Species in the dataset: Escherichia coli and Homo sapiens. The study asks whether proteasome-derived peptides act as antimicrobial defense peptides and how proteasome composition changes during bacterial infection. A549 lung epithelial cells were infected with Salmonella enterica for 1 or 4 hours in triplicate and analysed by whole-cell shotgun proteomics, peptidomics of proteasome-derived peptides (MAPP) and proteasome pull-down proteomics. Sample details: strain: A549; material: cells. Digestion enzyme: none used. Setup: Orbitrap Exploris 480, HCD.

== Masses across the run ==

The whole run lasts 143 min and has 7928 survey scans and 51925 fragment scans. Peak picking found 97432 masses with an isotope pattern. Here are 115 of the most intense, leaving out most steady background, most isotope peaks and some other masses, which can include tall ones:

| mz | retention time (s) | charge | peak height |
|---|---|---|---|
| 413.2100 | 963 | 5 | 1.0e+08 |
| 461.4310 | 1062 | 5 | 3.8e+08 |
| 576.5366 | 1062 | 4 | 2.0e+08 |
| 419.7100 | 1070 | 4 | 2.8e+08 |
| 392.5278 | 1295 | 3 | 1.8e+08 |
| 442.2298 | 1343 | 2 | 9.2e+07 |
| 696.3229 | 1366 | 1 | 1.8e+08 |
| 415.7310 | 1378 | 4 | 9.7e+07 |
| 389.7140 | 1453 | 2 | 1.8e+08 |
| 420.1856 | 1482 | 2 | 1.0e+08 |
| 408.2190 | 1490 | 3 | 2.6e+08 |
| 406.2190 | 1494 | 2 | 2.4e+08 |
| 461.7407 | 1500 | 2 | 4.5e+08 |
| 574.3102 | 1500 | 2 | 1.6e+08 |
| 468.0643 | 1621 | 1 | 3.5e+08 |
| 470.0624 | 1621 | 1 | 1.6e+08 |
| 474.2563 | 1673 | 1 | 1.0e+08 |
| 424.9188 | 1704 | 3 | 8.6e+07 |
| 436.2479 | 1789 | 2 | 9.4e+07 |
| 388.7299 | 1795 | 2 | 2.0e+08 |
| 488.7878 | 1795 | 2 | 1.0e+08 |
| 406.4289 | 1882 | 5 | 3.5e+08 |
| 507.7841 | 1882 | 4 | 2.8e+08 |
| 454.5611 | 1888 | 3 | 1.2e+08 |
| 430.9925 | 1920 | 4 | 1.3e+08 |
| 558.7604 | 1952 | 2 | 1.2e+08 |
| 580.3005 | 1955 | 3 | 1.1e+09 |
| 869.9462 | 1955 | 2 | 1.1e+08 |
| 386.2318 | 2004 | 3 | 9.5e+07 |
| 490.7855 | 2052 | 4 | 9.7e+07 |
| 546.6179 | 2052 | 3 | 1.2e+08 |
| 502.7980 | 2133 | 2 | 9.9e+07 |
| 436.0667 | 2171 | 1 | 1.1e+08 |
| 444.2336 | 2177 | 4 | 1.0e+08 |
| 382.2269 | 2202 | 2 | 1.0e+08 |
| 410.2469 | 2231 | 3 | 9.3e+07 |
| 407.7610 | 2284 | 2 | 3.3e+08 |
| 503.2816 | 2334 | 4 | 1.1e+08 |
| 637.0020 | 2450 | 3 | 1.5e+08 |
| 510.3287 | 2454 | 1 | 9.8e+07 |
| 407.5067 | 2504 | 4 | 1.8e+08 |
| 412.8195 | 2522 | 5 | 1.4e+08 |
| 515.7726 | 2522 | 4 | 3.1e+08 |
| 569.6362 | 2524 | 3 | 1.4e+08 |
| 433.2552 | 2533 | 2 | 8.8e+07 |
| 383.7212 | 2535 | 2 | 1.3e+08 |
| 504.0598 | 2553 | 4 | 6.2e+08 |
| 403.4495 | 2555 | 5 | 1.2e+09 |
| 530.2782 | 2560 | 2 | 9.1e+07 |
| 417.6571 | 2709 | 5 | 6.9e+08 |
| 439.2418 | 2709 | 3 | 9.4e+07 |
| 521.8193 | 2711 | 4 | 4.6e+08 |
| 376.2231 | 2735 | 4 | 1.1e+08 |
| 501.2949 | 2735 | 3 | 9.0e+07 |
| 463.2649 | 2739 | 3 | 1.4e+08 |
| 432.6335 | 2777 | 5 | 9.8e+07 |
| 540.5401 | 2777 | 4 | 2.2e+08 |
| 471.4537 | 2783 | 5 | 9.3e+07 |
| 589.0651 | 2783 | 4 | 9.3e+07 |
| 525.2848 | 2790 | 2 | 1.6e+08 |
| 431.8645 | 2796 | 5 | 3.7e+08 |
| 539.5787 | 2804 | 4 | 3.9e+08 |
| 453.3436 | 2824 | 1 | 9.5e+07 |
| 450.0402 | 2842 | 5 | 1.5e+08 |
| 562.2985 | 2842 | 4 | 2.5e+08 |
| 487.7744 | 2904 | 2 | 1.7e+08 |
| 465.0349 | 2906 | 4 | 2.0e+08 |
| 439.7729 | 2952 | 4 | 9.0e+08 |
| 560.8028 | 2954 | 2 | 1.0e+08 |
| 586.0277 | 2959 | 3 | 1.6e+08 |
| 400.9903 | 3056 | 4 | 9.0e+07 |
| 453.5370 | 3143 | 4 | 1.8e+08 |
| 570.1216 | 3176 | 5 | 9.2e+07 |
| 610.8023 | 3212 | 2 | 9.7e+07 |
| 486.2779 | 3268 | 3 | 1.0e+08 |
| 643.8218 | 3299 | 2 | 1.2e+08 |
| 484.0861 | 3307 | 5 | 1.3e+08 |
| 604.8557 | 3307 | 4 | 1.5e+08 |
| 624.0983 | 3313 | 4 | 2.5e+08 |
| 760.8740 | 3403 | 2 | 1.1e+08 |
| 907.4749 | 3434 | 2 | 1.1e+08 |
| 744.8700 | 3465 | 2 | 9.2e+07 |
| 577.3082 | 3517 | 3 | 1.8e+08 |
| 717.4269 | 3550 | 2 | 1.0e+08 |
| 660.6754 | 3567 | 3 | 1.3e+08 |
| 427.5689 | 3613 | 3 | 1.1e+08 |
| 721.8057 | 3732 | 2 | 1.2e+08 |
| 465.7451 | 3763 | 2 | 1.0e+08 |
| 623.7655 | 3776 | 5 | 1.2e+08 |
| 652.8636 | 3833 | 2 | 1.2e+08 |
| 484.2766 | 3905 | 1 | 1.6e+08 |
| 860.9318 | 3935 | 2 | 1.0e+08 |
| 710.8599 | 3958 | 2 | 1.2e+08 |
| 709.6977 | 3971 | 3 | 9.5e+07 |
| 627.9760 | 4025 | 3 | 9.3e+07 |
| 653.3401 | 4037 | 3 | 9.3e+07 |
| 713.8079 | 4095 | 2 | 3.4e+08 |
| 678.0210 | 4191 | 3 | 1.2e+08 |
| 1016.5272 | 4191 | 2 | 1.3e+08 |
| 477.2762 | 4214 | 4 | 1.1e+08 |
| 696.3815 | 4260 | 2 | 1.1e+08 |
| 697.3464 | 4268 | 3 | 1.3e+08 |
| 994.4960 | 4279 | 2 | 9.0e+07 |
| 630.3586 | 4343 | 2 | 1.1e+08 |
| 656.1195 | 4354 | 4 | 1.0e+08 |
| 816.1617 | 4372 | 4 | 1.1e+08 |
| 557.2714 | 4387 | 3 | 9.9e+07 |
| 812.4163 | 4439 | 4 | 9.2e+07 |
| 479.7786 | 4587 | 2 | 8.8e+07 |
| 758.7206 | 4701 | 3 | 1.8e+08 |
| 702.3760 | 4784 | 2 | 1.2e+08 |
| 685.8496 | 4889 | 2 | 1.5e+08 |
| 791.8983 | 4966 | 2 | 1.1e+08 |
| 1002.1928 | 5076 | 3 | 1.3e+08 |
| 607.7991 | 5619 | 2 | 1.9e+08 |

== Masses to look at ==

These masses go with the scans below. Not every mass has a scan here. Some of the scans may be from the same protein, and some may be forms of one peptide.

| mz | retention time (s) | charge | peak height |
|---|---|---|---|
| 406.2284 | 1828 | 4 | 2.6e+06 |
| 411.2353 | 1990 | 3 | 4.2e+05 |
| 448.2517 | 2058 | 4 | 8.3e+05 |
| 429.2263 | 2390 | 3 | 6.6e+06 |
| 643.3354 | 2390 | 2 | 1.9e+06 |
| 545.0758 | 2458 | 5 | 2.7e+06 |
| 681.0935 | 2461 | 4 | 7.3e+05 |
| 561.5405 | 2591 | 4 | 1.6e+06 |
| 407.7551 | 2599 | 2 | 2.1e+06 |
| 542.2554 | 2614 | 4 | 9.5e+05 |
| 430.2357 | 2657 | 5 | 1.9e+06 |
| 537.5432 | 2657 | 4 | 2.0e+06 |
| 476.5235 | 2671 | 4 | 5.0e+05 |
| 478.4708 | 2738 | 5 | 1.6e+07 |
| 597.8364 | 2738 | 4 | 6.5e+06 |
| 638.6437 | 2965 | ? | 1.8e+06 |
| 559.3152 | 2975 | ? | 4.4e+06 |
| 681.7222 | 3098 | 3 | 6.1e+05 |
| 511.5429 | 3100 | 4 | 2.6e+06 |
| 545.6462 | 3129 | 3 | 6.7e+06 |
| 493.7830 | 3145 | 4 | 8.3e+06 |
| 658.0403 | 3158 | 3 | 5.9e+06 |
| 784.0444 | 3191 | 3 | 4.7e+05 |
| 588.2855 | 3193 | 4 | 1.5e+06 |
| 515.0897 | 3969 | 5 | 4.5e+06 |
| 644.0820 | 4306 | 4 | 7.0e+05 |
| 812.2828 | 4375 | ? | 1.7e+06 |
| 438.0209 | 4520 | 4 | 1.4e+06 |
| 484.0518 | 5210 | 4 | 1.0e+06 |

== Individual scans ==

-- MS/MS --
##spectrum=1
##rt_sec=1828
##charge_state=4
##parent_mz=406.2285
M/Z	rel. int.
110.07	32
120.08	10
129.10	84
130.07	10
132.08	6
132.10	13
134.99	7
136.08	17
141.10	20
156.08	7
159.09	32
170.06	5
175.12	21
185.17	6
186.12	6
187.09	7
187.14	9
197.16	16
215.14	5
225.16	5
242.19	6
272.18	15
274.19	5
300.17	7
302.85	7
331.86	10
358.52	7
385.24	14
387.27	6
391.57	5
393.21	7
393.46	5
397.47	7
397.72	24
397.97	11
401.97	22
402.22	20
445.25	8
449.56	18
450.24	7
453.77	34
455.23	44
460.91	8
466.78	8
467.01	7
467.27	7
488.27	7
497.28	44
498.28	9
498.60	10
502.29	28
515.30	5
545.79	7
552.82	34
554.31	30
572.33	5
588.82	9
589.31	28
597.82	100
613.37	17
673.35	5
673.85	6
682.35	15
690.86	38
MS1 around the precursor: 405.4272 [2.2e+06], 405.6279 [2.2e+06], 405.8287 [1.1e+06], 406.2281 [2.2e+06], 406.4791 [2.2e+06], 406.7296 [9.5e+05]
Interpreted peaks: 597.82 y10^2, 497.28 y8^2, 690.86 y11^2, 453.77 y7^2, 110.07 imm(H), 159.09 imm(W), 554.31 y9^2, 589.31 y10-NH3^2, 401.97 precursor-NH3^4, 175.12 y1, 402.22 precursor-NH3^4 13C, 613.37 y5, 272.18 int(LW-CO), 682.35 y11-NH3^2, 385.24 y6^2, 331.86 y8^3, 498.60 y12^3, 588.82 y10-H2O^2, 498.28 b4-NH3, 460.91 y11^3, 445.25 y7-NH3^2, 545.79 y9-NH3^2, 300.17 int(LW), 302.85 y7^3, 450.24 b11^3, 488.27 y8-H2O^2, 387.27 y3, 242.19 b2, 274.19 y2, 225.16 b2-NH3, 515.30 b4
Assignment: KLWSNSHRPELVR (99%)
From: Aldo-keto reductase family 1 member C2 (AKR1C2, P52895)

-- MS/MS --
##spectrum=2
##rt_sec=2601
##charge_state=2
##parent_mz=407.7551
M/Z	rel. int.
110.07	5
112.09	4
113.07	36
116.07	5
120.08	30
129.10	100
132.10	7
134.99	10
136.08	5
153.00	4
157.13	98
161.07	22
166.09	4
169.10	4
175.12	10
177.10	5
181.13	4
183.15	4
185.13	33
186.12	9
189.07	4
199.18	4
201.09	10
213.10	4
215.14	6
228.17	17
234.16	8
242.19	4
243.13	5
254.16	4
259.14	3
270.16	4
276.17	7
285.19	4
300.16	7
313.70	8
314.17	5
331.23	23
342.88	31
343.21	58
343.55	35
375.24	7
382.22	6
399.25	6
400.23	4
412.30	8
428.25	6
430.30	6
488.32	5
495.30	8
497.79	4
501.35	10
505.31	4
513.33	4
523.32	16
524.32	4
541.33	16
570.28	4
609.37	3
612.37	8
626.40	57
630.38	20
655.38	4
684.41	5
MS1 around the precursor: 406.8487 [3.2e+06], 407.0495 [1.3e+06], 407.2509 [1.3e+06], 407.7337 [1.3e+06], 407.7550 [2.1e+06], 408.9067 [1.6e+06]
Interpreted peaks: 157.13 a2, 185.13 b2, 331.23 y3, 630.38 y6, 612.37 b6, 300.16 int(EAV), 430.30 y4, 428.25 int(EAVK), 314.17 b3
Assignment: ALEAVKLA (80%); else anything else (20%)
From: Aldo-keto reductase family 1 member C2 (AKR1C2, P52895), if the peptide is right

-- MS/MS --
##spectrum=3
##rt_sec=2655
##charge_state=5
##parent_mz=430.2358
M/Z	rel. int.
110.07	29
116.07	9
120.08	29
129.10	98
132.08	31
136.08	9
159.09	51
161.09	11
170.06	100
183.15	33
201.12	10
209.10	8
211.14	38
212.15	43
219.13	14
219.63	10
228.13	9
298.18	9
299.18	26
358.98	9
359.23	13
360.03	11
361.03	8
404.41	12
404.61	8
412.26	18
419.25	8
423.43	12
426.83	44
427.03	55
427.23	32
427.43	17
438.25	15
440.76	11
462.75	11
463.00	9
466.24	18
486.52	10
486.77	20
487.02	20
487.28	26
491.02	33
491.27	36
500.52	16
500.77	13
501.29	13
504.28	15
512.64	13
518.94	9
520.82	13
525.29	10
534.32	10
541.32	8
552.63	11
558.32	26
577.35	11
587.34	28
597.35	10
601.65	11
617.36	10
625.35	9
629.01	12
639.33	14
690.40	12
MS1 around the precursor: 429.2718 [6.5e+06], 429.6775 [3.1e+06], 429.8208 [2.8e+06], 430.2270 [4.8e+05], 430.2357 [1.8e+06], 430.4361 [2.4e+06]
Interpreted peaks: 427.03 precursor-NH3^5 13C, 159.09 imm(W), 426.83 precursor-NH3^5, 427.23 precursor-NH3^5 13C2, 110.07 imm(H), 587.34 y15^3, 558.32 y14^3, 427.43 precursor-NH3^5 13C3, 504.28 y4, 219.13 y2, 512.64 y13^3, 520.82 y9^2, 690.40 y12^2, 577.35 y10^2, 201.12 y2-H2O, 617.36 y5, 625.35 y16^3
Assignment: WSNSHRPELVRPALERSL (99%)
From: Aldo-keto reductase family 1 member C2 (AKR1C2, P52895)

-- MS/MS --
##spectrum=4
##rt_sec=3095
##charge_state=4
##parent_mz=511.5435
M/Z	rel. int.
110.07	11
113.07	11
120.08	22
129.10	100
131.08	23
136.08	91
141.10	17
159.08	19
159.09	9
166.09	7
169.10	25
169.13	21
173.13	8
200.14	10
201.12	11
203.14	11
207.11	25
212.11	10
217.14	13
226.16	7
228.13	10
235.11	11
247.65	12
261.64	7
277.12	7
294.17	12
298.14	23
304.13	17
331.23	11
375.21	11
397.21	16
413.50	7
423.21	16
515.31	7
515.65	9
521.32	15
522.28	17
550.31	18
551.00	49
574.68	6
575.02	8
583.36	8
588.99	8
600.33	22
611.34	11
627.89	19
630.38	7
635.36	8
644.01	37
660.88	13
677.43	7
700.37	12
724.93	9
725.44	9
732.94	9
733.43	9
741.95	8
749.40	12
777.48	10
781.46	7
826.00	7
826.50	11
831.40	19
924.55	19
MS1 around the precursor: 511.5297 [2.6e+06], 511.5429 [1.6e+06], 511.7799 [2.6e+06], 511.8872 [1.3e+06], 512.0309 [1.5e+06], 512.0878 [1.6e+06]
Interpreted peaks: 136.08 imm(Y), 551.00 y16^3, 298.14 int(PAE), 131.08 a2, 159.08 b2, 627.89 y12^2, 304.13 b3-H2O, 397.21 int(PAEV), 203.14 y2, 331.23 y3, 826.50 y16^2 13C, 777.48 y15^2, 733.43 y14-NH3^2, 732.94 y14-H2O^2, 741.95 y14^2, 575.02 y17^3 13C, 826.00 y16^2, 515.31 y10^2, 677.43 y13^2, 630.38 y6, 574.68 y17^3
Assignment: GTYAPAEVPKSKALEAVKLA (99%)
From: Aldo-keto reductase family 1 member C2 (AKR1C2, P52895)

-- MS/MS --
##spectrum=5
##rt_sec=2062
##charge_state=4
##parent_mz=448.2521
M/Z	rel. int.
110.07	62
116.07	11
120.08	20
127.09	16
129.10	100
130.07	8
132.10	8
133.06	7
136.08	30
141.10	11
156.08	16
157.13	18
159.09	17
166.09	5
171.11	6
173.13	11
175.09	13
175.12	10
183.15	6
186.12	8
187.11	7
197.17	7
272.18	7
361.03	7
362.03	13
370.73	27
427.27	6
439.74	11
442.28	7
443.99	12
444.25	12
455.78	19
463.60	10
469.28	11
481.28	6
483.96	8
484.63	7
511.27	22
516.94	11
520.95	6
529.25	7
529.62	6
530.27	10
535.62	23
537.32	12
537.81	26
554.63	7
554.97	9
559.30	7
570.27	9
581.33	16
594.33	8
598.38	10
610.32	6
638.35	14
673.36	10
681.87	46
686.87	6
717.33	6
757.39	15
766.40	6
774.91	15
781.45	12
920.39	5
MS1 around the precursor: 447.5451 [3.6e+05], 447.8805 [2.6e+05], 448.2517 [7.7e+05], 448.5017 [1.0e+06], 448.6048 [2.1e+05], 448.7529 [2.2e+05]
Relative to scan 1, the neutral mass is about 168.09 Da heavier. Moved by the same mass, divided by the ion's charge: scan 1's y2 to 442.28 (y4 here), y6^2 to 469.28 (y8^2 here), y7^2 to 537.81 (y9^2 here), y8^2 to 581.33 (y10^2 here), y9^2 to 638.35 (y11^2 here).
Interpreted peaks: 110.07 imm(H), 681.87 y12^2, 537.81 y9^2, 159.09 imm(W), 581.33 y10^2, 774.91 y13^2, 638.35 y11^2, 781.45 y7, 443.99 precursor-NH3^4, 444.25 precursor-NH3^4 13C, 516.94 y13^3, 469.28 y8^2, 673.36 y12-NH3^2, 554.97 y14^3 13C, 187.11 y2, 442.28 y4, 554.63 y14^3, 766.40 y13-NH3^2
Assignment: KLWSNSHRPELVRPA (99%)
From: Aldo-keto reductase family 1 member C2 (AKR1C2, P52895)

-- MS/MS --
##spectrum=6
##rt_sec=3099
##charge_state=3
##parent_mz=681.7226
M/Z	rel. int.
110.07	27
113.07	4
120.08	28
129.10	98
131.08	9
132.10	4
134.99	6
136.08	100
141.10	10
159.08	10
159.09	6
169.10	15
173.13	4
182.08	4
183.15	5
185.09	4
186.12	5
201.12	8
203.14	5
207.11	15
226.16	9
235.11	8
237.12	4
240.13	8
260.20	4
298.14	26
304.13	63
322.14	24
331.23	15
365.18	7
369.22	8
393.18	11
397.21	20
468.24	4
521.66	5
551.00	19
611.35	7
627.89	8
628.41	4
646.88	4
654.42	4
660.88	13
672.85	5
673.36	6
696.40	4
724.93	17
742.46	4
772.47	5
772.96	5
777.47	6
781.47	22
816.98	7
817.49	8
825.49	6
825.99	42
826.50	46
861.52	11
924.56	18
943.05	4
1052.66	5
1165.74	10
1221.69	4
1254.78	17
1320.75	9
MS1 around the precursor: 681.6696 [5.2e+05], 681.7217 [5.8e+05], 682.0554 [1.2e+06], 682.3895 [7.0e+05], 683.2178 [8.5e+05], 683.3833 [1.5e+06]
Same neutral mass as scan 4, in a different charge state and at about the same time. Shared peaks include scan 4's b2, y2, y3, y12^2, y15^2 and y16^2.
Interpreted peaks: 136.08 imm(Y), 304.13 b3-H2O, 826.50 y16^2 13C, 825.99 y16^2, 298.14 int(PAE), 322.14 b3, 397.21 int(PAEV), 1254.78 y12, 331.23 y3, 393.18 b4, 861.52 y17^2, 159.08 b2, 131.08 a2, 240.13 int(APA), 627.89 y12^2, 365.18 a4, 816.98 y16-H2O^2, 777.47 y15^2, 203.14 y2, 943.05 y18^2
Assignment: GTYAPAEVPKSKALEAVKLA (90%)
From: Aldo-keto reductase family 1 member C2 (AKR1C2, P52895)

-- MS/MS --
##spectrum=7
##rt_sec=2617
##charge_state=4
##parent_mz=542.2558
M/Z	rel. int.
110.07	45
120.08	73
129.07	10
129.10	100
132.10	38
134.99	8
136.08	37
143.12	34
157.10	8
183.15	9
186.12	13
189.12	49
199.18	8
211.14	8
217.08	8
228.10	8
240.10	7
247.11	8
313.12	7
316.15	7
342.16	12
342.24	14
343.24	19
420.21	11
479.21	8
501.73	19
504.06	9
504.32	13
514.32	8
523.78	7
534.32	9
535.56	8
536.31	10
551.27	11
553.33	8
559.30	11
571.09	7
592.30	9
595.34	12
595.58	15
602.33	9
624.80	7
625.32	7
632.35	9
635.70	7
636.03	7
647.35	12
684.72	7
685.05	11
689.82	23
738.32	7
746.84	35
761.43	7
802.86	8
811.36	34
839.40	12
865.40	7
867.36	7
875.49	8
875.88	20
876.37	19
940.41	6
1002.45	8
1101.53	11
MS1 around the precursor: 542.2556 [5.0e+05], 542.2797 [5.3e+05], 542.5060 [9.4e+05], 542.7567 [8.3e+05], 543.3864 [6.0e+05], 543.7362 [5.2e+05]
Interpreted peaks: 129.10 int(VG-CO), 120.08 imm(F), 189.12 y2, 110.07 imm(H), 132.10 y1, 136.08 imm(Y), 746.84 b13^2, 811.36 b14^2, 689.82 b12^2, 875.88 b15^2, 501.73 b9^2, 342.16 b3, 551.27 b10^2, 1101.53 b10, 592.30 b5, 479.21 b4, 157.10 int(VG), 1002.45 b9, 802.86 b14-NH3^2, 865.40 b8, 867.36 b15-NH3^2, 738.32 b13-NH3^2, 316.15 int(IDS)
Assignment: GFHHIDSAHVYNNEEQVGL (99%)
From: Aldo-keto reductase family 1 member C2 (AKR1C2, P52895)

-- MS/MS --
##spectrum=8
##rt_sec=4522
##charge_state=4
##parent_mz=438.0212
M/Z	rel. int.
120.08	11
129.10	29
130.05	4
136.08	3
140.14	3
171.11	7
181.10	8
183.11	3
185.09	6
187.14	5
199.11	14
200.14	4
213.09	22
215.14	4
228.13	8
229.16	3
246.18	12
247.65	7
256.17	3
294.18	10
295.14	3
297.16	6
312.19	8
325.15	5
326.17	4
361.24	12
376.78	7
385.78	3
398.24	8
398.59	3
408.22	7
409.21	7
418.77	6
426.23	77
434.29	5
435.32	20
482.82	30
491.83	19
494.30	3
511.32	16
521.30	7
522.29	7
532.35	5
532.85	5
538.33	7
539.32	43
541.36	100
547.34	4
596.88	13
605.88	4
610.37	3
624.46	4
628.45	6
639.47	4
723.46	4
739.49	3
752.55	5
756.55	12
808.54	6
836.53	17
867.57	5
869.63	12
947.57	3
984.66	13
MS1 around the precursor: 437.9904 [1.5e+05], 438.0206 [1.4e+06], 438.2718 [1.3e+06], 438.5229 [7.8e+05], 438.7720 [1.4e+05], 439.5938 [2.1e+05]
Interpreted peaks: 541.36 y9^2, 426.23 b4, 539.32 b5, 213.09 int(PD), 435.32 y7^2, 199.11 b2, 596.88 y10-H2O^2, 984.66 y8, 869.63 y7, 361.24 y9^3, 246.18 y2, 756.55 y6, 294.18 b3-H2O, 312.19 b3, 181.10 b2-H2O, 398.24 a4, 228.13 int(IN), 521.30 b5-H2O, 408.22 b4-H2O, 409.21 b4-NH3, 171.11 a2, 522.29 b5-NH3, 185.09 int(PD-CO), 628.45 y5, 532.85 y9-NH3^2, 187.14 int(TI-CO), 532.35 y9-H2O^2, 200.14 int(IN-CO), 605.88 y10^2, 326.17 int(PDI), 215.14 int(TI), 610.37 int(PDIKR), 229.16 y2-NH3
Assignment: PTINIEPDIKRLLKV (99%)
From: Glutathione peroxidase 2 (GPX2, P18283)

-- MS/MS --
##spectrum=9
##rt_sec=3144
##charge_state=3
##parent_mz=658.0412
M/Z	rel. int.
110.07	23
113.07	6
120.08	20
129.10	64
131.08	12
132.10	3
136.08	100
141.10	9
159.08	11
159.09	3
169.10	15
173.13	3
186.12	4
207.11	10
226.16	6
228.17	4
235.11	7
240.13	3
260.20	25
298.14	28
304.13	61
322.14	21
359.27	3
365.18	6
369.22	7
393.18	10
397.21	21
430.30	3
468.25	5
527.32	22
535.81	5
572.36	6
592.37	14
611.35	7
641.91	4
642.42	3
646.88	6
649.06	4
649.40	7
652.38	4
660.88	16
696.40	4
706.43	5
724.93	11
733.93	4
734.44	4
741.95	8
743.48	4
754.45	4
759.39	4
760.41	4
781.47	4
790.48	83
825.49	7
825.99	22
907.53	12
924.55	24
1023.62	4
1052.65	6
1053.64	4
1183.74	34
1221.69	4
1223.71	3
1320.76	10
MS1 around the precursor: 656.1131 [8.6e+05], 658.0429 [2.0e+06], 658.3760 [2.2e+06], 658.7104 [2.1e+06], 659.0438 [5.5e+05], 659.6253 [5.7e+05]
Relative to scan 4, this peptide measures about 71.04 Da lighter. Recurring here: scan 4's b2. Shifted by that mass, divided by the ion's charge: that scan's y3 to 260.20 (y2 here), y13^2 to 641.91 (y12^2 here), y14^2 to 706.43 (y13^2 here), y15^2 to 741.95 (y14^2 here), y16^2 to 790.48 (y15^2 here).
Interpreted peaks: 136.08 imm(Y), 790.48 y15^2, 304.13 b3-H2O, 1183.74 y11, 298.14 int(PAE), 260.20 y2, 825.99 y16^2, 322.14 b3, 397.21 int(PAEV), 169.10 int(AP), 131.08 a2, 907.53 y17^2, 159.08 b2, 207.11 int(YA-CO), 393.18 b4, 141.10 int(AP-CO), 741.95 y14^2, 235.11 int(YA), 226.16 int(PK), 365.18 a4, 706.43 y13^2, 781.47 y15-H2O^2, 228.17 int(VK), 641.91 y12^2, 240.13 int(APA), 430.30 y4, 132.10 y1, 359.27 y3
Assignment: GTYAPAEVPKSKALEAVKL (99%)
From: Aldo-keto reductase family 1 member C2 (AKR1C2, P52895)

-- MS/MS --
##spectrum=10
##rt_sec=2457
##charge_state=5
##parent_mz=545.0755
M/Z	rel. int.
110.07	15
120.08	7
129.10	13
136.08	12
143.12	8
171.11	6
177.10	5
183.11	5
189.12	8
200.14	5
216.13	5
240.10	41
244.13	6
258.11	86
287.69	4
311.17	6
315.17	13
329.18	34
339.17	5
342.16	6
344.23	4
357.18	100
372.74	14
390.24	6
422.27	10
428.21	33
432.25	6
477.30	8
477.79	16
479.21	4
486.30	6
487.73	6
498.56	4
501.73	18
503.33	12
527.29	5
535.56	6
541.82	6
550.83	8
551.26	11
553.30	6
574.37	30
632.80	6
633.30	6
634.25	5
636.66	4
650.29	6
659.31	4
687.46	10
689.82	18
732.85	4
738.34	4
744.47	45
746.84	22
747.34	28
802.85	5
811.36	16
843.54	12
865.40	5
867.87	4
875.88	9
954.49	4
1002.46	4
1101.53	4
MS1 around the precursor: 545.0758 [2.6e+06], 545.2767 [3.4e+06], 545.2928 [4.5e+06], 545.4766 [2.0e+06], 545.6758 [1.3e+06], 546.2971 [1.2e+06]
Against scan 7, this peptide measures about 555.35 Da heavier. The peaks in common include scan 7's b9, b9^2, b10, b10^2, b12^2, b13^2, b14^2 and b15^2. Shifted by that mass: scan 7's y1 to 687.46 (y6 here), y2 to 744.47 (y7 here).
Interpreted peaks: 357.18 int(EQV), 258.11 int(EQ), 744.47 y7, 240.10 int(EQ-H2O), 574.37 y5, 747.34 b13^2 13C, 746.84 b13^2, 689.82 b12^2, 501.73 b9^2, 811.36 b14^2, 477.79 y9-NH3^2, 110.07 imm(H), 372.74 y7^2, 129.10 y1-H2O, 136.08 imm(Y), 843.54 y8, 503.33 y4, 551.26 b10^2, 687.46 y6, 422.27 y8^2, 875.88 b15^2, 550.83 y10^2, 143.12 int(GL-CO), 477.30 y9-H2O^2, 120.08 imm(F), 486.30 y9^2, 342.16 b3, 541.82 y10-H2O^2, 171.11 int(GL), 633.30 b11^2 13C, 390.24 y3, 632.80 b11^2, 865.40 b8, 177.10 a2, 802.85 b14-NH3^2, 216.13 y2-H2O, 339.17 int(EQV-H2O), 287.69 y5^2, 344.23 y6^2, 479.21 b4, 1101.53 b10, 1002.46 b9
Assignment: GFHHIDSAHVYNNEEQVGLAIRSK (99%)
From: Aldo-keto reductase family 1 member C2 (AKR1C2, P52895)

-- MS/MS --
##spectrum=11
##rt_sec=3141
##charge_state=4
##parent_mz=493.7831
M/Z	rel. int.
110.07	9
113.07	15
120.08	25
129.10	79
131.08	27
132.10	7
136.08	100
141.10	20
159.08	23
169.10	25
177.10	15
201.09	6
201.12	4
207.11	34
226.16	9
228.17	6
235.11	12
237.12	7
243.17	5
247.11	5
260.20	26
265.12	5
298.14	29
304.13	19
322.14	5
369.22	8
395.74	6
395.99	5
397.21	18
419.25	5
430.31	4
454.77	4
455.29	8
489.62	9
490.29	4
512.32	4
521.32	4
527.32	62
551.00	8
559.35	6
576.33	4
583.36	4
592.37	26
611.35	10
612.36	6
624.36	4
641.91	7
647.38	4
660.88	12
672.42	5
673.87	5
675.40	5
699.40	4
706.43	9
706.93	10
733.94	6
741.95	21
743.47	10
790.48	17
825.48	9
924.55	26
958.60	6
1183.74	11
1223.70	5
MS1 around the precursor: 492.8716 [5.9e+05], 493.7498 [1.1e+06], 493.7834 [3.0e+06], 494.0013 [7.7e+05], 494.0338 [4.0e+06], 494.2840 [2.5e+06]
The same neutral mass as scan 9, at another charge and at about the same time. Shared peaks include scan 9's y1, y2, y4, y11, y12^2, y13^2, y14^2 and y15^2.
Interpreted peaks: 136.08 imm(Y), 527.32 y15^3, 207.11 int(YA-CO), 298.14 int(PAE), 131.08 a2, 592.37 y11^2, 260.20 y2, 169.10 int(AP), 159.08 b2, 741.95 y14^2, 141.10 int(AP-CO), 304.13 b3-H2O, 397.21 int(PAEV), 790.48 y15^2, 235.11 int(YA), 1183.74 y11, 706.93 y13^2 13C, 743.47 y7, 226.16 int(PK), 706.43 y13^2, 551.00 y16^3, 237.12 int(TY-CO), 641.91 y12^2, 132.10 y1, 559.35 y5, 201.09 int(AE), 958.60 y9, 228.17 int(VK), 265.12 int(TY), 322.14 b3, 672.42 y6, 243.17 y2-NH3, 247.11 int(TY-H2O), 430.31 y4, 512.32 int(PKSKA)
Assignment: GTYAPAEVPKSKALEAVKL (99%)
From: Aldo-keto reductase family 1 member C2 (AKR1C2, P52895)

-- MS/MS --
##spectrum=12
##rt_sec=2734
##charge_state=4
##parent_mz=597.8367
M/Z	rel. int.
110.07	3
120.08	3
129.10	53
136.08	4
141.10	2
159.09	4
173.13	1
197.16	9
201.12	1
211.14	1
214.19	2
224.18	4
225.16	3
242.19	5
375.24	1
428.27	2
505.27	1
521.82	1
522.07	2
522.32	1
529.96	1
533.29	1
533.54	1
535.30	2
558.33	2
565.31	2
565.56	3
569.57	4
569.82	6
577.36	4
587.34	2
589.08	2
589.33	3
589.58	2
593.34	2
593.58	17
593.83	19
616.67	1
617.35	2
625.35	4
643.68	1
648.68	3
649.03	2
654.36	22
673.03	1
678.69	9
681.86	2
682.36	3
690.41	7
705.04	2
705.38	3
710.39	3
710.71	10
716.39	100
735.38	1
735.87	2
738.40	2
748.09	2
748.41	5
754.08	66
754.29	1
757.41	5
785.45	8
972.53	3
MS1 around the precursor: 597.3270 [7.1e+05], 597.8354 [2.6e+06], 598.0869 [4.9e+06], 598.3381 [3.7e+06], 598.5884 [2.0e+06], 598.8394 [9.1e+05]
Against scan 3, this peptide measures about 241.18 Da heavier. Recurring here: scan 3's y10^2, y12^2, y14^3, y15^3 and y16^3.
Interpreted peaks: 716.39 y18^3, 754.08 y19^3, 654.36 y17^3, 593.83 precursor-NH3^4 13C, 593.58 precursor-NH3^4, 785.45 y7, 690.41 y12^2, 242.19 b2, 625.35 y16^3, 224.18 b2-H2O, 577.36 y10^2, 159.09 imm(W), 225.16 b2-NH3, 972.53 y17-NH3^2, 110.07 imm(H), 593.34 precursor-H2O^4, 535.30 b13^3, 428.27 b3, 558.33 y14^3, 214.19 a2, 587.34 y15^3, 505.27 b8^2, 201.12 y2-H2O, 375.24 y3
Assignment: KLWSNSHRPELVRPALERSL (99%)
From: Aldo-keto reductase family 1 member C2 (AKR1C2, P52895)

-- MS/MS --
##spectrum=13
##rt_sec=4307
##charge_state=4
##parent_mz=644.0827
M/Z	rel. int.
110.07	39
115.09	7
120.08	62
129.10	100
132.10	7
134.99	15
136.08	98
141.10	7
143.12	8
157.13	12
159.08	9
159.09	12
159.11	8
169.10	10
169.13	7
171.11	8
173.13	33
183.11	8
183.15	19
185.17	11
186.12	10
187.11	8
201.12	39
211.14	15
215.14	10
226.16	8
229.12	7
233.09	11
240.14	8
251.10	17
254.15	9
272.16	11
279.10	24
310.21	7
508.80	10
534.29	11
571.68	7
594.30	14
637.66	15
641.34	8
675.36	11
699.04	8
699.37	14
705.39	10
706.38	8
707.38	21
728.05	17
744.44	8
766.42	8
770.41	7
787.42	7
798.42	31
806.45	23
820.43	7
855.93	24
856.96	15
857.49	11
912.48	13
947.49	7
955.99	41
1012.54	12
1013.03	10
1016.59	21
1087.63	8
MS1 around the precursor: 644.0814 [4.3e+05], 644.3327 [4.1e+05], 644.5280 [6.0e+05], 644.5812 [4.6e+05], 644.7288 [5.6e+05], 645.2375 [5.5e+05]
Interpreted peaks: 136.08 imm(Y), 120.08 imm(F), 955.99 y17^2, 201.12 int(LS), 173.13 int(LS-CO), 798.42 y14^2, 855.93 y15^2, 279.10 b2, 728.05 y20^3, 251.10 a2, 637.66 y17^3, 699.37 y19^3 13C, 912.48 y16^2, 1012.54 y18^2, 272.16 int(LSA), 534.29 y9^2, 675.36 y18^3, 705.39 y12^2, 159.08 int(SA), 254.15 int(LSA-H2O), 183.11 int(LS-H2O), 641.34 y11^2, 699.04 y19^3, 171.11 y2-H2O, 229.12 int(DL)
Assignment: YDLSAISLDGEKVDFNTFRGRAV (99%)
From: Glutathione peroxidase 2 (GPX2, P18283)

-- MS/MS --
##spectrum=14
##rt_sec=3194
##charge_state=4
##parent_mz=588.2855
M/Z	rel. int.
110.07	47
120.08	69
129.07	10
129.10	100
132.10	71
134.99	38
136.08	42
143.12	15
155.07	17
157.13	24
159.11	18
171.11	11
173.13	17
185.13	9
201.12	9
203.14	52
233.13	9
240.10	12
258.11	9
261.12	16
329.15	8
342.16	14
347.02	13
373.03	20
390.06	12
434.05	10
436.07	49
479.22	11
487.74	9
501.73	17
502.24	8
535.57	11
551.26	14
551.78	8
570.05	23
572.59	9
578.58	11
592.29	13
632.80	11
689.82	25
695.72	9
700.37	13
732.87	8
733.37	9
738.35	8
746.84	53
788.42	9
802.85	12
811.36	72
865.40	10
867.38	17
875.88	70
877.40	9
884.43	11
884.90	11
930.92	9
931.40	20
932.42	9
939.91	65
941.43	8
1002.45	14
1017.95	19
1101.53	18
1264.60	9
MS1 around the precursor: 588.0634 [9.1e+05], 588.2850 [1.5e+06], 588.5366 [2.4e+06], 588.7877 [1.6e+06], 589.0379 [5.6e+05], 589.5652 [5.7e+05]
Relative to scan 7, the neutral mass is about 184.12 Da heavier. The peaks in common include that scan's b9^2, b10, b10^2, b12^2, b13^2, b14^2, b15^2 and y1.
Interpreted peaks: 811.36 b14^2, 132.10 y1, 875.88 b15^2, 120.08 imm(F), 939.91 b16^2, 746.84 b13^2, 203.14 y2, 110.07 imm(H), 136.08 imm(Y), 689.82 b12^2, 931.40 b16-NH3^2, 1017.95 b18^2, 1101.53 b10, 501.73 b9^2, 867.38 b15-NH3^2, 143.12 int(GL-CO), 551.26 b10^2, 1002.45 b9, 342.16 b3, 592.29 b5, 802.85 b14-NH3^2, 240.10 int(EQ-H2O), 171.11 int(GL), 632.80 b11^2, 479.22 b4, 865.40 b8, 1264.60 b11, 258.11 int(EQ), 185.13 y2-H2O
Assignment: GFHHIDSAHVYNNEEQVGLAI (99%)
From: Aldo-keto reductase family 1 member C2 (AKR1C2, P52895)

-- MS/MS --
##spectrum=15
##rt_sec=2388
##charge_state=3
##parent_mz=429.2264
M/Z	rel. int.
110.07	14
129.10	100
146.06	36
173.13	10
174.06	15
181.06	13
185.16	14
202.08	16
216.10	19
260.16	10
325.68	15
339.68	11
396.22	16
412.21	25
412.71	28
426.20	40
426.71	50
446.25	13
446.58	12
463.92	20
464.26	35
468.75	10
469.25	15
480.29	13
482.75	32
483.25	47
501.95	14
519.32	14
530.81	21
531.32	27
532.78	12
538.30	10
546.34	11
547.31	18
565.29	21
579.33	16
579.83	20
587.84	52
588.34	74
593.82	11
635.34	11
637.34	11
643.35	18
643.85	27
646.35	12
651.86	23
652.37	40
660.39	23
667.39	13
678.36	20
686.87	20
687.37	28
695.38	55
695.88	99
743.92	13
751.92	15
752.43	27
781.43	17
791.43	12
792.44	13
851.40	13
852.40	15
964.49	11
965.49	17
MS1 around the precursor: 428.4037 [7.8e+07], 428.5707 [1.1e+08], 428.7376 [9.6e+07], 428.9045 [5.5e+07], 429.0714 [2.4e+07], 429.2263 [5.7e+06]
Interpreted peaks: 129.10 a2, 565.29 y9^2, 781.43 y6, 325.68 y5-NH3^2, 110.07 imm(H), 667.39 y5
Assignment: GVSNFNHRLLE (55%); else anything else (45%)
From: Aldo-keto reductase family 1 member C2 (AKR1C2, P52895), if the peptide is right

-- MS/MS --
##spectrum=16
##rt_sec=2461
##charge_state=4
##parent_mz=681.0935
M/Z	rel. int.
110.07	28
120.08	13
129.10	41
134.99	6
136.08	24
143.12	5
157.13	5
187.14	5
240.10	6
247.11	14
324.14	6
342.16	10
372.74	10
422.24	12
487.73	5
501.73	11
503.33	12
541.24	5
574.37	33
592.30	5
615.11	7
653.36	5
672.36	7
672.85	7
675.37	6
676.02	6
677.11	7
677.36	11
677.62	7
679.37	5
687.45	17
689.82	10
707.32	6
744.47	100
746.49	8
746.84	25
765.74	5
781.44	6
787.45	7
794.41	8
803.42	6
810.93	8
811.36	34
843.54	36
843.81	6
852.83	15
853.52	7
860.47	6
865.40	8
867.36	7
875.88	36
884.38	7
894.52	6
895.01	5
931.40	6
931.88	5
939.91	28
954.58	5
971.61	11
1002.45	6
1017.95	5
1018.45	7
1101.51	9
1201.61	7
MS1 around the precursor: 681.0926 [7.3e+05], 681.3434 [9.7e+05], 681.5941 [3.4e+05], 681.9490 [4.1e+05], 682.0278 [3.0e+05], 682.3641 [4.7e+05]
Same neutral mass as scan 10, at another charge and at about the same time. Shared peaks include scan 10's b14^2, b15^2, y4, y5, y6, y7, y7^2 and y8.
Interpreted peaks: 744.47 y7, 129.10 y1-H2O, 843.54 y8, 875.88 b15^2, 811.36 b14^2, 574.37 y5, 110.07 imm(H), 939.91 b16^2, 746.84 b13^2, 136.08 imm(Y), 687.45 y6, 120.08 imm(F), 503.33 y4, 501.73 b9^2, 971.61 y9, 689.82 b12^2, 342.16 b3, 372.74 y7^2, 1101.51 b10, 810.93 y14^2, 865.40 b8, 1018.45 b18^2 13C, 672.36 y12^2, 867.36 b15-NH3^2, 931.40 b16-NH3^2, 707.32 b6, 324.14 b3-H2O, 1002.45 b9, 592.30 b5, 541.24 b14^3, 954.58 y9-NH3, 1017.95 b18^2
Assignment: GFHHIDSAHVYNNEEQVGLAIRSK (99%)
From: Aldo-keto reductase family 1 member C2 (AKR1C2, P52895)

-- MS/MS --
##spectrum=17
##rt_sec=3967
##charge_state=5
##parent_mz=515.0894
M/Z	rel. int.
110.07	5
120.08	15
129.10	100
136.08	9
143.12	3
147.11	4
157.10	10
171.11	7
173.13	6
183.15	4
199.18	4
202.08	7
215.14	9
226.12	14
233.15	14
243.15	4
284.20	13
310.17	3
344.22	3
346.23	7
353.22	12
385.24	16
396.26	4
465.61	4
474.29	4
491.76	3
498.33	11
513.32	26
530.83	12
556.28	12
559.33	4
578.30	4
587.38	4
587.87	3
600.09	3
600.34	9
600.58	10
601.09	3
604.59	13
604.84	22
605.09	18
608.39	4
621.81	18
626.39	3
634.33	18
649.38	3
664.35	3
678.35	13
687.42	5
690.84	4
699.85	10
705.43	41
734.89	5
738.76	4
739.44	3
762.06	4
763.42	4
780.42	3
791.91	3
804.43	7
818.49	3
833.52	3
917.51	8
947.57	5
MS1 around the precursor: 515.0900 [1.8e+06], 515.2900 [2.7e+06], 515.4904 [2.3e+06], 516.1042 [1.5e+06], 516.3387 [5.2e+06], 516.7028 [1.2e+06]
Interpreted peaks: 129.10 a2, 705.43 y6, 634.33 b11^2, 120.08 imm(F), 226.12 b3-H2O, 353.22 y6^2, 530.83 y9^2, 157.10 b2, 699.85 b12^2, 136.08 imm(Y), 202.08 int(SN), 171.11 int(GL), 804.43 b14-NH3^2, 110.07 imm(H), 947.57 y8, 738.76 y18^3, 147.11 y1, 243.15 int(NK), 474.29 y8^2, 690.84 b12-H2O^2, 396.26 int(KPGL), 559.33 int(PGLKY), 310.17 y2, 143.12 int(GL-CO), 833.52 y7
Assignment: GVSNFNHRLLEMILNKPGLKYK (99%)
From: Aldo-keto reductase family 1 member C2 (AKR1C2, P52895)

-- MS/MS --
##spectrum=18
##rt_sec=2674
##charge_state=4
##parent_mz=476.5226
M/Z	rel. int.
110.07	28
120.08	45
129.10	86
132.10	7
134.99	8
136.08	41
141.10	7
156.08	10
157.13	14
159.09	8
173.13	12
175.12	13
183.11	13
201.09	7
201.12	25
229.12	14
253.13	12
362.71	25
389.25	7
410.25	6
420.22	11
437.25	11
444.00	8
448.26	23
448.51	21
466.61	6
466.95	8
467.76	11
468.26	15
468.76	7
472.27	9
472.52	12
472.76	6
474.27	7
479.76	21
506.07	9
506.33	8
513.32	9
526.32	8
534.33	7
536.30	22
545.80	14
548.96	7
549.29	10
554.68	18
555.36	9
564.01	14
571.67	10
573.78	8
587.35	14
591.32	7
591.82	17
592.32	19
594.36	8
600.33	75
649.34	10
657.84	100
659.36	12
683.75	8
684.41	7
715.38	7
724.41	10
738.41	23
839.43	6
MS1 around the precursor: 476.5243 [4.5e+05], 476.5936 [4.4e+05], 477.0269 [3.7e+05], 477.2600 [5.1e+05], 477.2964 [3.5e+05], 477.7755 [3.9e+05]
Against scan 5, the neutral mass is about 113.08 Da heavier. Moved by the same mass, divided by the ion's charge: scan 5's y4 to 555.36 (y5 here), y9^2 to 594.36 (y10^2 here), y12^2 to 738.41 (y13^2 here), y14^3 to 592.32 (y15^3 here).
Interpreted peaks: 110.07 imm(H), 738.41 y13^2, 592.32 y15^3, 472.52 precursor-NH3^4 13C, 472.27 precursor-NH3^4, 555.36 y5, 159.09 imm(W), 594.36 y10^2, 591.32 b15^3, 715.38 b12-H2O^2, 132.10 y1, 410.25 b3-H2O
Assignment: KLWSNSHRPELVRPAL (90%)
From: Aldo-keto reductase family 1 member C2 (AKR1C2, P52895)

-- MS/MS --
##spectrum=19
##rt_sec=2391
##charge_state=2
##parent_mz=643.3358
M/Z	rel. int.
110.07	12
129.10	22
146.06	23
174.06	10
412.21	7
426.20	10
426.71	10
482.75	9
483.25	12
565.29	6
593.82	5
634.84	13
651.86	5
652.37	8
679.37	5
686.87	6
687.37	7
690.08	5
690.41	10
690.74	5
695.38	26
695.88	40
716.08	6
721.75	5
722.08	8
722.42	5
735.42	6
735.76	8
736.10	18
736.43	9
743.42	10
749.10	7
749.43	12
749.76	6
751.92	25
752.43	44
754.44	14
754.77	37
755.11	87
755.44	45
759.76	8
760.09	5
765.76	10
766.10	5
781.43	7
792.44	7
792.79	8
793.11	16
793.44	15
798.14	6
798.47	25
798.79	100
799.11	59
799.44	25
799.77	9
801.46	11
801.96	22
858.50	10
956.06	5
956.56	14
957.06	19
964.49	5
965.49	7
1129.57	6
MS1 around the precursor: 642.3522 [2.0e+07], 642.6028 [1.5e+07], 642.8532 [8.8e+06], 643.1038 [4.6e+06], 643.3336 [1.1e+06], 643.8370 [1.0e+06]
Interpreted peaks: nothing assigned
Assignment: unknown

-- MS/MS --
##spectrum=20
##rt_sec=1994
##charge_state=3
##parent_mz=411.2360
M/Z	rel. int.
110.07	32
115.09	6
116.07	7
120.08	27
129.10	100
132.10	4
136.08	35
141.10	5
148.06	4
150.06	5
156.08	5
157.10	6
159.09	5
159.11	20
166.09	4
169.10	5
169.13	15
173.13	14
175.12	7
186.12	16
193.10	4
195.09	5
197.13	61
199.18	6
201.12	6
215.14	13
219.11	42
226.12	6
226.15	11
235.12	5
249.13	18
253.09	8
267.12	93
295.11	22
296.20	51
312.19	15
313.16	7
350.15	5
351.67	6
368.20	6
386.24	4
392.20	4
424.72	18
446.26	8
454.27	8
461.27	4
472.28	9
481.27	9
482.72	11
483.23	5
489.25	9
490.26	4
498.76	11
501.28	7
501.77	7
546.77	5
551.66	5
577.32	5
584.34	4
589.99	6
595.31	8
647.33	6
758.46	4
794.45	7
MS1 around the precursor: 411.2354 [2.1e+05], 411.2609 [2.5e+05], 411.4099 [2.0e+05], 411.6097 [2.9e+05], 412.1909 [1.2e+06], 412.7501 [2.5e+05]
Interpreted peaks: nothing assigned
Assignment: no reliable match

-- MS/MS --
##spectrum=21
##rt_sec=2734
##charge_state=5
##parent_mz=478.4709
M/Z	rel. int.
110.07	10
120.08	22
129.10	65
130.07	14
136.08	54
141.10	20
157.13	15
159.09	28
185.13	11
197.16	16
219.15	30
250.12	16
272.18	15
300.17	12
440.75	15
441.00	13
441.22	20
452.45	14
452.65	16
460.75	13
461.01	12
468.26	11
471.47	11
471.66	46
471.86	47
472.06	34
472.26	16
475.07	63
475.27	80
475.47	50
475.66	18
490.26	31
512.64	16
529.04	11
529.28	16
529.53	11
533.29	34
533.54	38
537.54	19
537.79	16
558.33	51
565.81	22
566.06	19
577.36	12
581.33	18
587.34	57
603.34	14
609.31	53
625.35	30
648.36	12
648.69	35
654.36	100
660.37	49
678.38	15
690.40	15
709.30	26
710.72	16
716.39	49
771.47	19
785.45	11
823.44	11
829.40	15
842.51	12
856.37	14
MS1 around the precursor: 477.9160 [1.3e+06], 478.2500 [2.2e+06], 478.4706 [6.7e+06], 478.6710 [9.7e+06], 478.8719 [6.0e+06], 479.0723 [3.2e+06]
Same neutral mass as scan 12, at another charge and at about the same time. Recurring here: that scan's y7, y10^2, y12^2, y14^3, y15^3, y16^3, y17^3 and y18^3.
Interpreted peaks: 654.36 y17^3, 475.27 precursor-NH3^5 13C, 475.07 precursor-NH3^5, 587.34 y15^3, 609.31 b10-H2O^2, 558.33 y14^3, 475.47 precursor-NH3^5 13C2, 716.39 y18^3, 625.35 y16^3, 159.09 imm(W), 475.66 precursor-NH3^5 13C3, 512.64 y13^3, 690.40 y12^2, 577.36 y10^2, 785.45 y7, 110.07 imm(H)
Assignment: KLWSNSHRPELVRPALERSL (90%)
From: Aldo-keto reductase family 1 member C2 (AKR1C2, P52895)

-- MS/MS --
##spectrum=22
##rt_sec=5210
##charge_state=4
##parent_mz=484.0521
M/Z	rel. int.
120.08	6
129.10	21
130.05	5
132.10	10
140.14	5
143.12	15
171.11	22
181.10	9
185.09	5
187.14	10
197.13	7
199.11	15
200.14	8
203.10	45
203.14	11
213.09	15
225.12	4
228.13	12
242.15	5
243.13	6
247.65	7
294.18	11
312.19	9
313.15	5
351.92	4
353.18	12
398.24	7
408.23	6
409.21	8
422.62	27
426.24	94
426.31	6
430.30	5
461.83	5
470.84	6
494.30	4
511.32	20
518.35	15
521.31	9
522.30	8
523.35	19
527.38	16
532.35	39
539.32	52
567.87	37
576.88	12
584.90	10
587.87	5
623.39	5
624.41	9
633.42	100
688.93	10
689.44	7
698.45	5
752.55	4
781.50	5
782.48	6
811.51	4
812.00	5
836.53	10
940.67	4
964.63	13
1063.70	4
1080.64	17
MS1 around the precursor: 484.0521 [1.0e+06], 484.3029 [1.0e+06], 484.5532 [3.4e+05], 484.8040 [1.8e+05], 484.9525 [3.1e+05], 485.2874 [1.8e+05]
Against scan 8, this peptide measures about 184.12 Da heavier. The peaks in common include scan 8's b2, b3, b4 and b5. Shifted by that mass, divided by the ion's charge: scan 8's y2 to 430.30 (y4 here), y6 to 940.67 (y8 here), y7^2 to 527.38 (y9^2 here), y9^2 to 633.42 (y11^2 here), y9^3 to 422.62 (y11^3 here).
Interpreted peaks: 633.42 y11^2, 426.24 b4, 539.32 b5, 422.62 y11^3, 171.11 a2, 511.32 a5, 527.38 y9^2, 213.09 int(PD), 199.11 b2, 228.13 int(IN), 203.14 y2, 294.18 b3-H2O, 584.90 y10^2, 688.93 y12-H2O^2, 132.10 y1, 624.41 y11-H2O^2, 312.19 b3, 181.10 b2-H2O, 521.31 b5-H2O, 200.14 int(IN-CO), 409.21 b4-NH3, 398.24 a4, 243.13 int(IE), 470.84 y8^2, 408.23 b4-H2O, 812.00 y14^2 13C, 185.09 int(PD-CO), 430.30 y4, 351.92 y9^3, 225.12 int(IE-H2O), 811.51 y14^2, 940.67 y8
Assignment: PTINIEPDIKRLLKVAI (99%)
From: Glutathione peroxidase 2 (GPX2, P18283)

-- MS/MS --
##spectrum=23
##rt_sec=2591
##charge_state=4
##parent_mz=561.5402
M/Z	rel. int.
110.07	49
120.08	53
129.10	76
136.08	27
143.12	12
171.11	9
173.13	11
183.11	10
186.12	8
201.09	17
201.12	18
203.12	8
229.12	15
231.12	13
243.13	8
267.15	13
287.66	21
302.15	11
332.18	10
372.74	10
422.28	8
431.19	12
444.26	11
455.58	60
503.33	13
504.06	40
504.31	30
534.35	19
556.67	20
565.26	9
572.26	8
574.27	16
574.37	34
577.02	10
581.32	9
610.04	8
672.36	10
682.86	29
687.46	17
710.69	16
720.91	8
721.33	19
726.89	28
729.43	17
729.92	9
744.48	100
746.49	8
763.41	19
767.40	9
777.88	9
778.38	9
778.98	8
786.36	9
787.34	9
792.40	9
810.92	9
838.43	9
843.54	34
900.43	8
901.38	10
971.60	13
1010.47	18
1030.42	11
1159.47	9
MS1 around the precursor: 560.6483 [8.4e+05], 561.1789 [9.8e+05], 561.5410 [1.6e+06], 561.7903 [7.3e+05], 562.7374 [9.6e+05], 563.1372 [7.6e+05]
Against scan 10, the neutral mass is about 478.21 Da lighter. Shared peaks include that scan's y4, y5, y6, y7, y7^2, y8 and y8^2. Moved by the same mass, divided by the ion's charge: scan 10's b14^2 to 572.26 (b10^2 here).
Interpreted peaks: 744.48 y7, 129.10 y1-H2O, 110.07 imm(H), 574.37 y5, 843.54 y8, 136.08 imm(Y), 201.12 a2, 687.46 y6, 710.69 y19^3, 229.12 b2, 503.33 y4, 971.60 y9, 372.74 y7^2, 810.92 y14^2, 422.28 y8^2, 572.26 b10^2, 900.43 b8
Assignment: IDSAHVYNNEEQVGLAIRSK (99%)
From: Aldo-keto reductase family 1 member C2 (AKR1C2, P52895)

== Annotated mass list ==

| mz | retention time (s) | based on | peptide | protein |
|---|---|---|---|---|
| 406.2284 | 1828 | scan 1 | KLWSNSHRPELVR | AKR1C2 |
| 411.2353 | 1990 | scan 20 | unknown | - |
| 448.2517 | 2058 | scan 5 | KLWSNSHRPELVRPA | AKR1C2 |
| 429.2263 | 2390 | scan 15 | GVSNFNHRLLE (uncertain) | AKR1C2, if the peptide is right |
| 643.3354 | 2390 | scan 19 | unknown | - |
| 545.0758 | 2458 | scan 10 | GFHHIDSAHVYNNEEQVGLAIRSK | AKR1C2 |
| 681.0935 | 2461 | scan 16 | GFHHIDSAHVYNNEEQVGLAIRSK | AKR1C2 |
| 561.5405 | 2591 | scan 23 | IDSAHVYNNEEQVGLAIRSK | AKR1C2 |
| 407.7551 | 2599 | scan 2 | ALEAVKLA (uncertain) | AKR1C2, if the peptide is right |
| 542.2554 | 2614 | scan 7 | GFHHIDSAHVYNNEEQVGL | AKR1C2 |
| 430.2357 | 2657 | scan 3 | WSNSHRPELVRPALERSL | AKR1C2 |
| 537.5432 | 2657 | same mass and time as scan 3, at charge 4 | WSNSHRPELVRPALERSL | AKR1C2 |
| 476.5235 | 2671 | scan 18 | KLWSNSHRPELVRPAL | AKR1C2 |
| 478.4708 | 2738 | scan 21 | KLWSNSHRPELVRPALERSL | AKR1C2 |
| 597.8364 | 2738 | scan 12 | KLWSNSHRPELVRPALERSL | AKR1C2 |
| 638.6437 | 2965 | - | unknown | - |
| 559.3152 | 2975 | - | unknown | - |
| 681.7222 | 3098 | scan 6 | GTYAPAEVPKSKALEAVKLA | AKR1C2 |
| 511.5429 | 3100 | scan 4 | GTYAPAEVPKSKALEAVKLA | AKR1C2 |
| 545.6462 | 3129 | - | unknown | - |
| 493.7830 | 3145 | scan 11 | GTYAPAEVPKSKALEAVKL | AKR1C2 |
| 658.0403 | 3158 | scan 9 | GTYAPAEVPKSKALEAVKL | AKR1C2 |
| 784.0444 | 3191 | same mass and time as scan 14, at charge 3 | GFHHIDSAHVYNNEEQVGLAI | AKR1C2 |
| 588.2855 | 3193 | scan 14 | GFHHIDSAHVYNNEEQVGLAI | AKR1C2 |
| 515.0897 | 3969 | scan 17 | GVSNFNHRLLEMILNKPGLKYK | AKR1C2 |
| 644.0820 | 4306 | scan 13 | YDLSAISLDGEKVDFNTFRGRAV | GPX2 |
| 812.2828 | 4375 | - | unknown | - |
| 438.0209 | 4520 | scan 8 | PTINIEPDIKRLLKV | GPX2 |
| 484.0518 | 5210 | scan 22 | PTINIEPDIKRLLKVAI | GPX2 |

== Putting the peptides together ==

- Scans 1, 3, 4, 5, 6, 7, 9, 10, 11, 12, 14, 16, 17, 18, 21 and 23: 12 peptides of Aldo-keto reductase family 1 member C2 (AKR1C2, P52895). These scans cover residues 22-41, 45-68, 84-103 and 164-185 of its 323 residues. Scans 2 and 15 may belong here too.
- Scans 8, 13 and 22: 3 peptides of Glutathione peroxidase 2 (GPX2, P18283). These scans cover residues 9-31 and 174-190 of its 190 residues.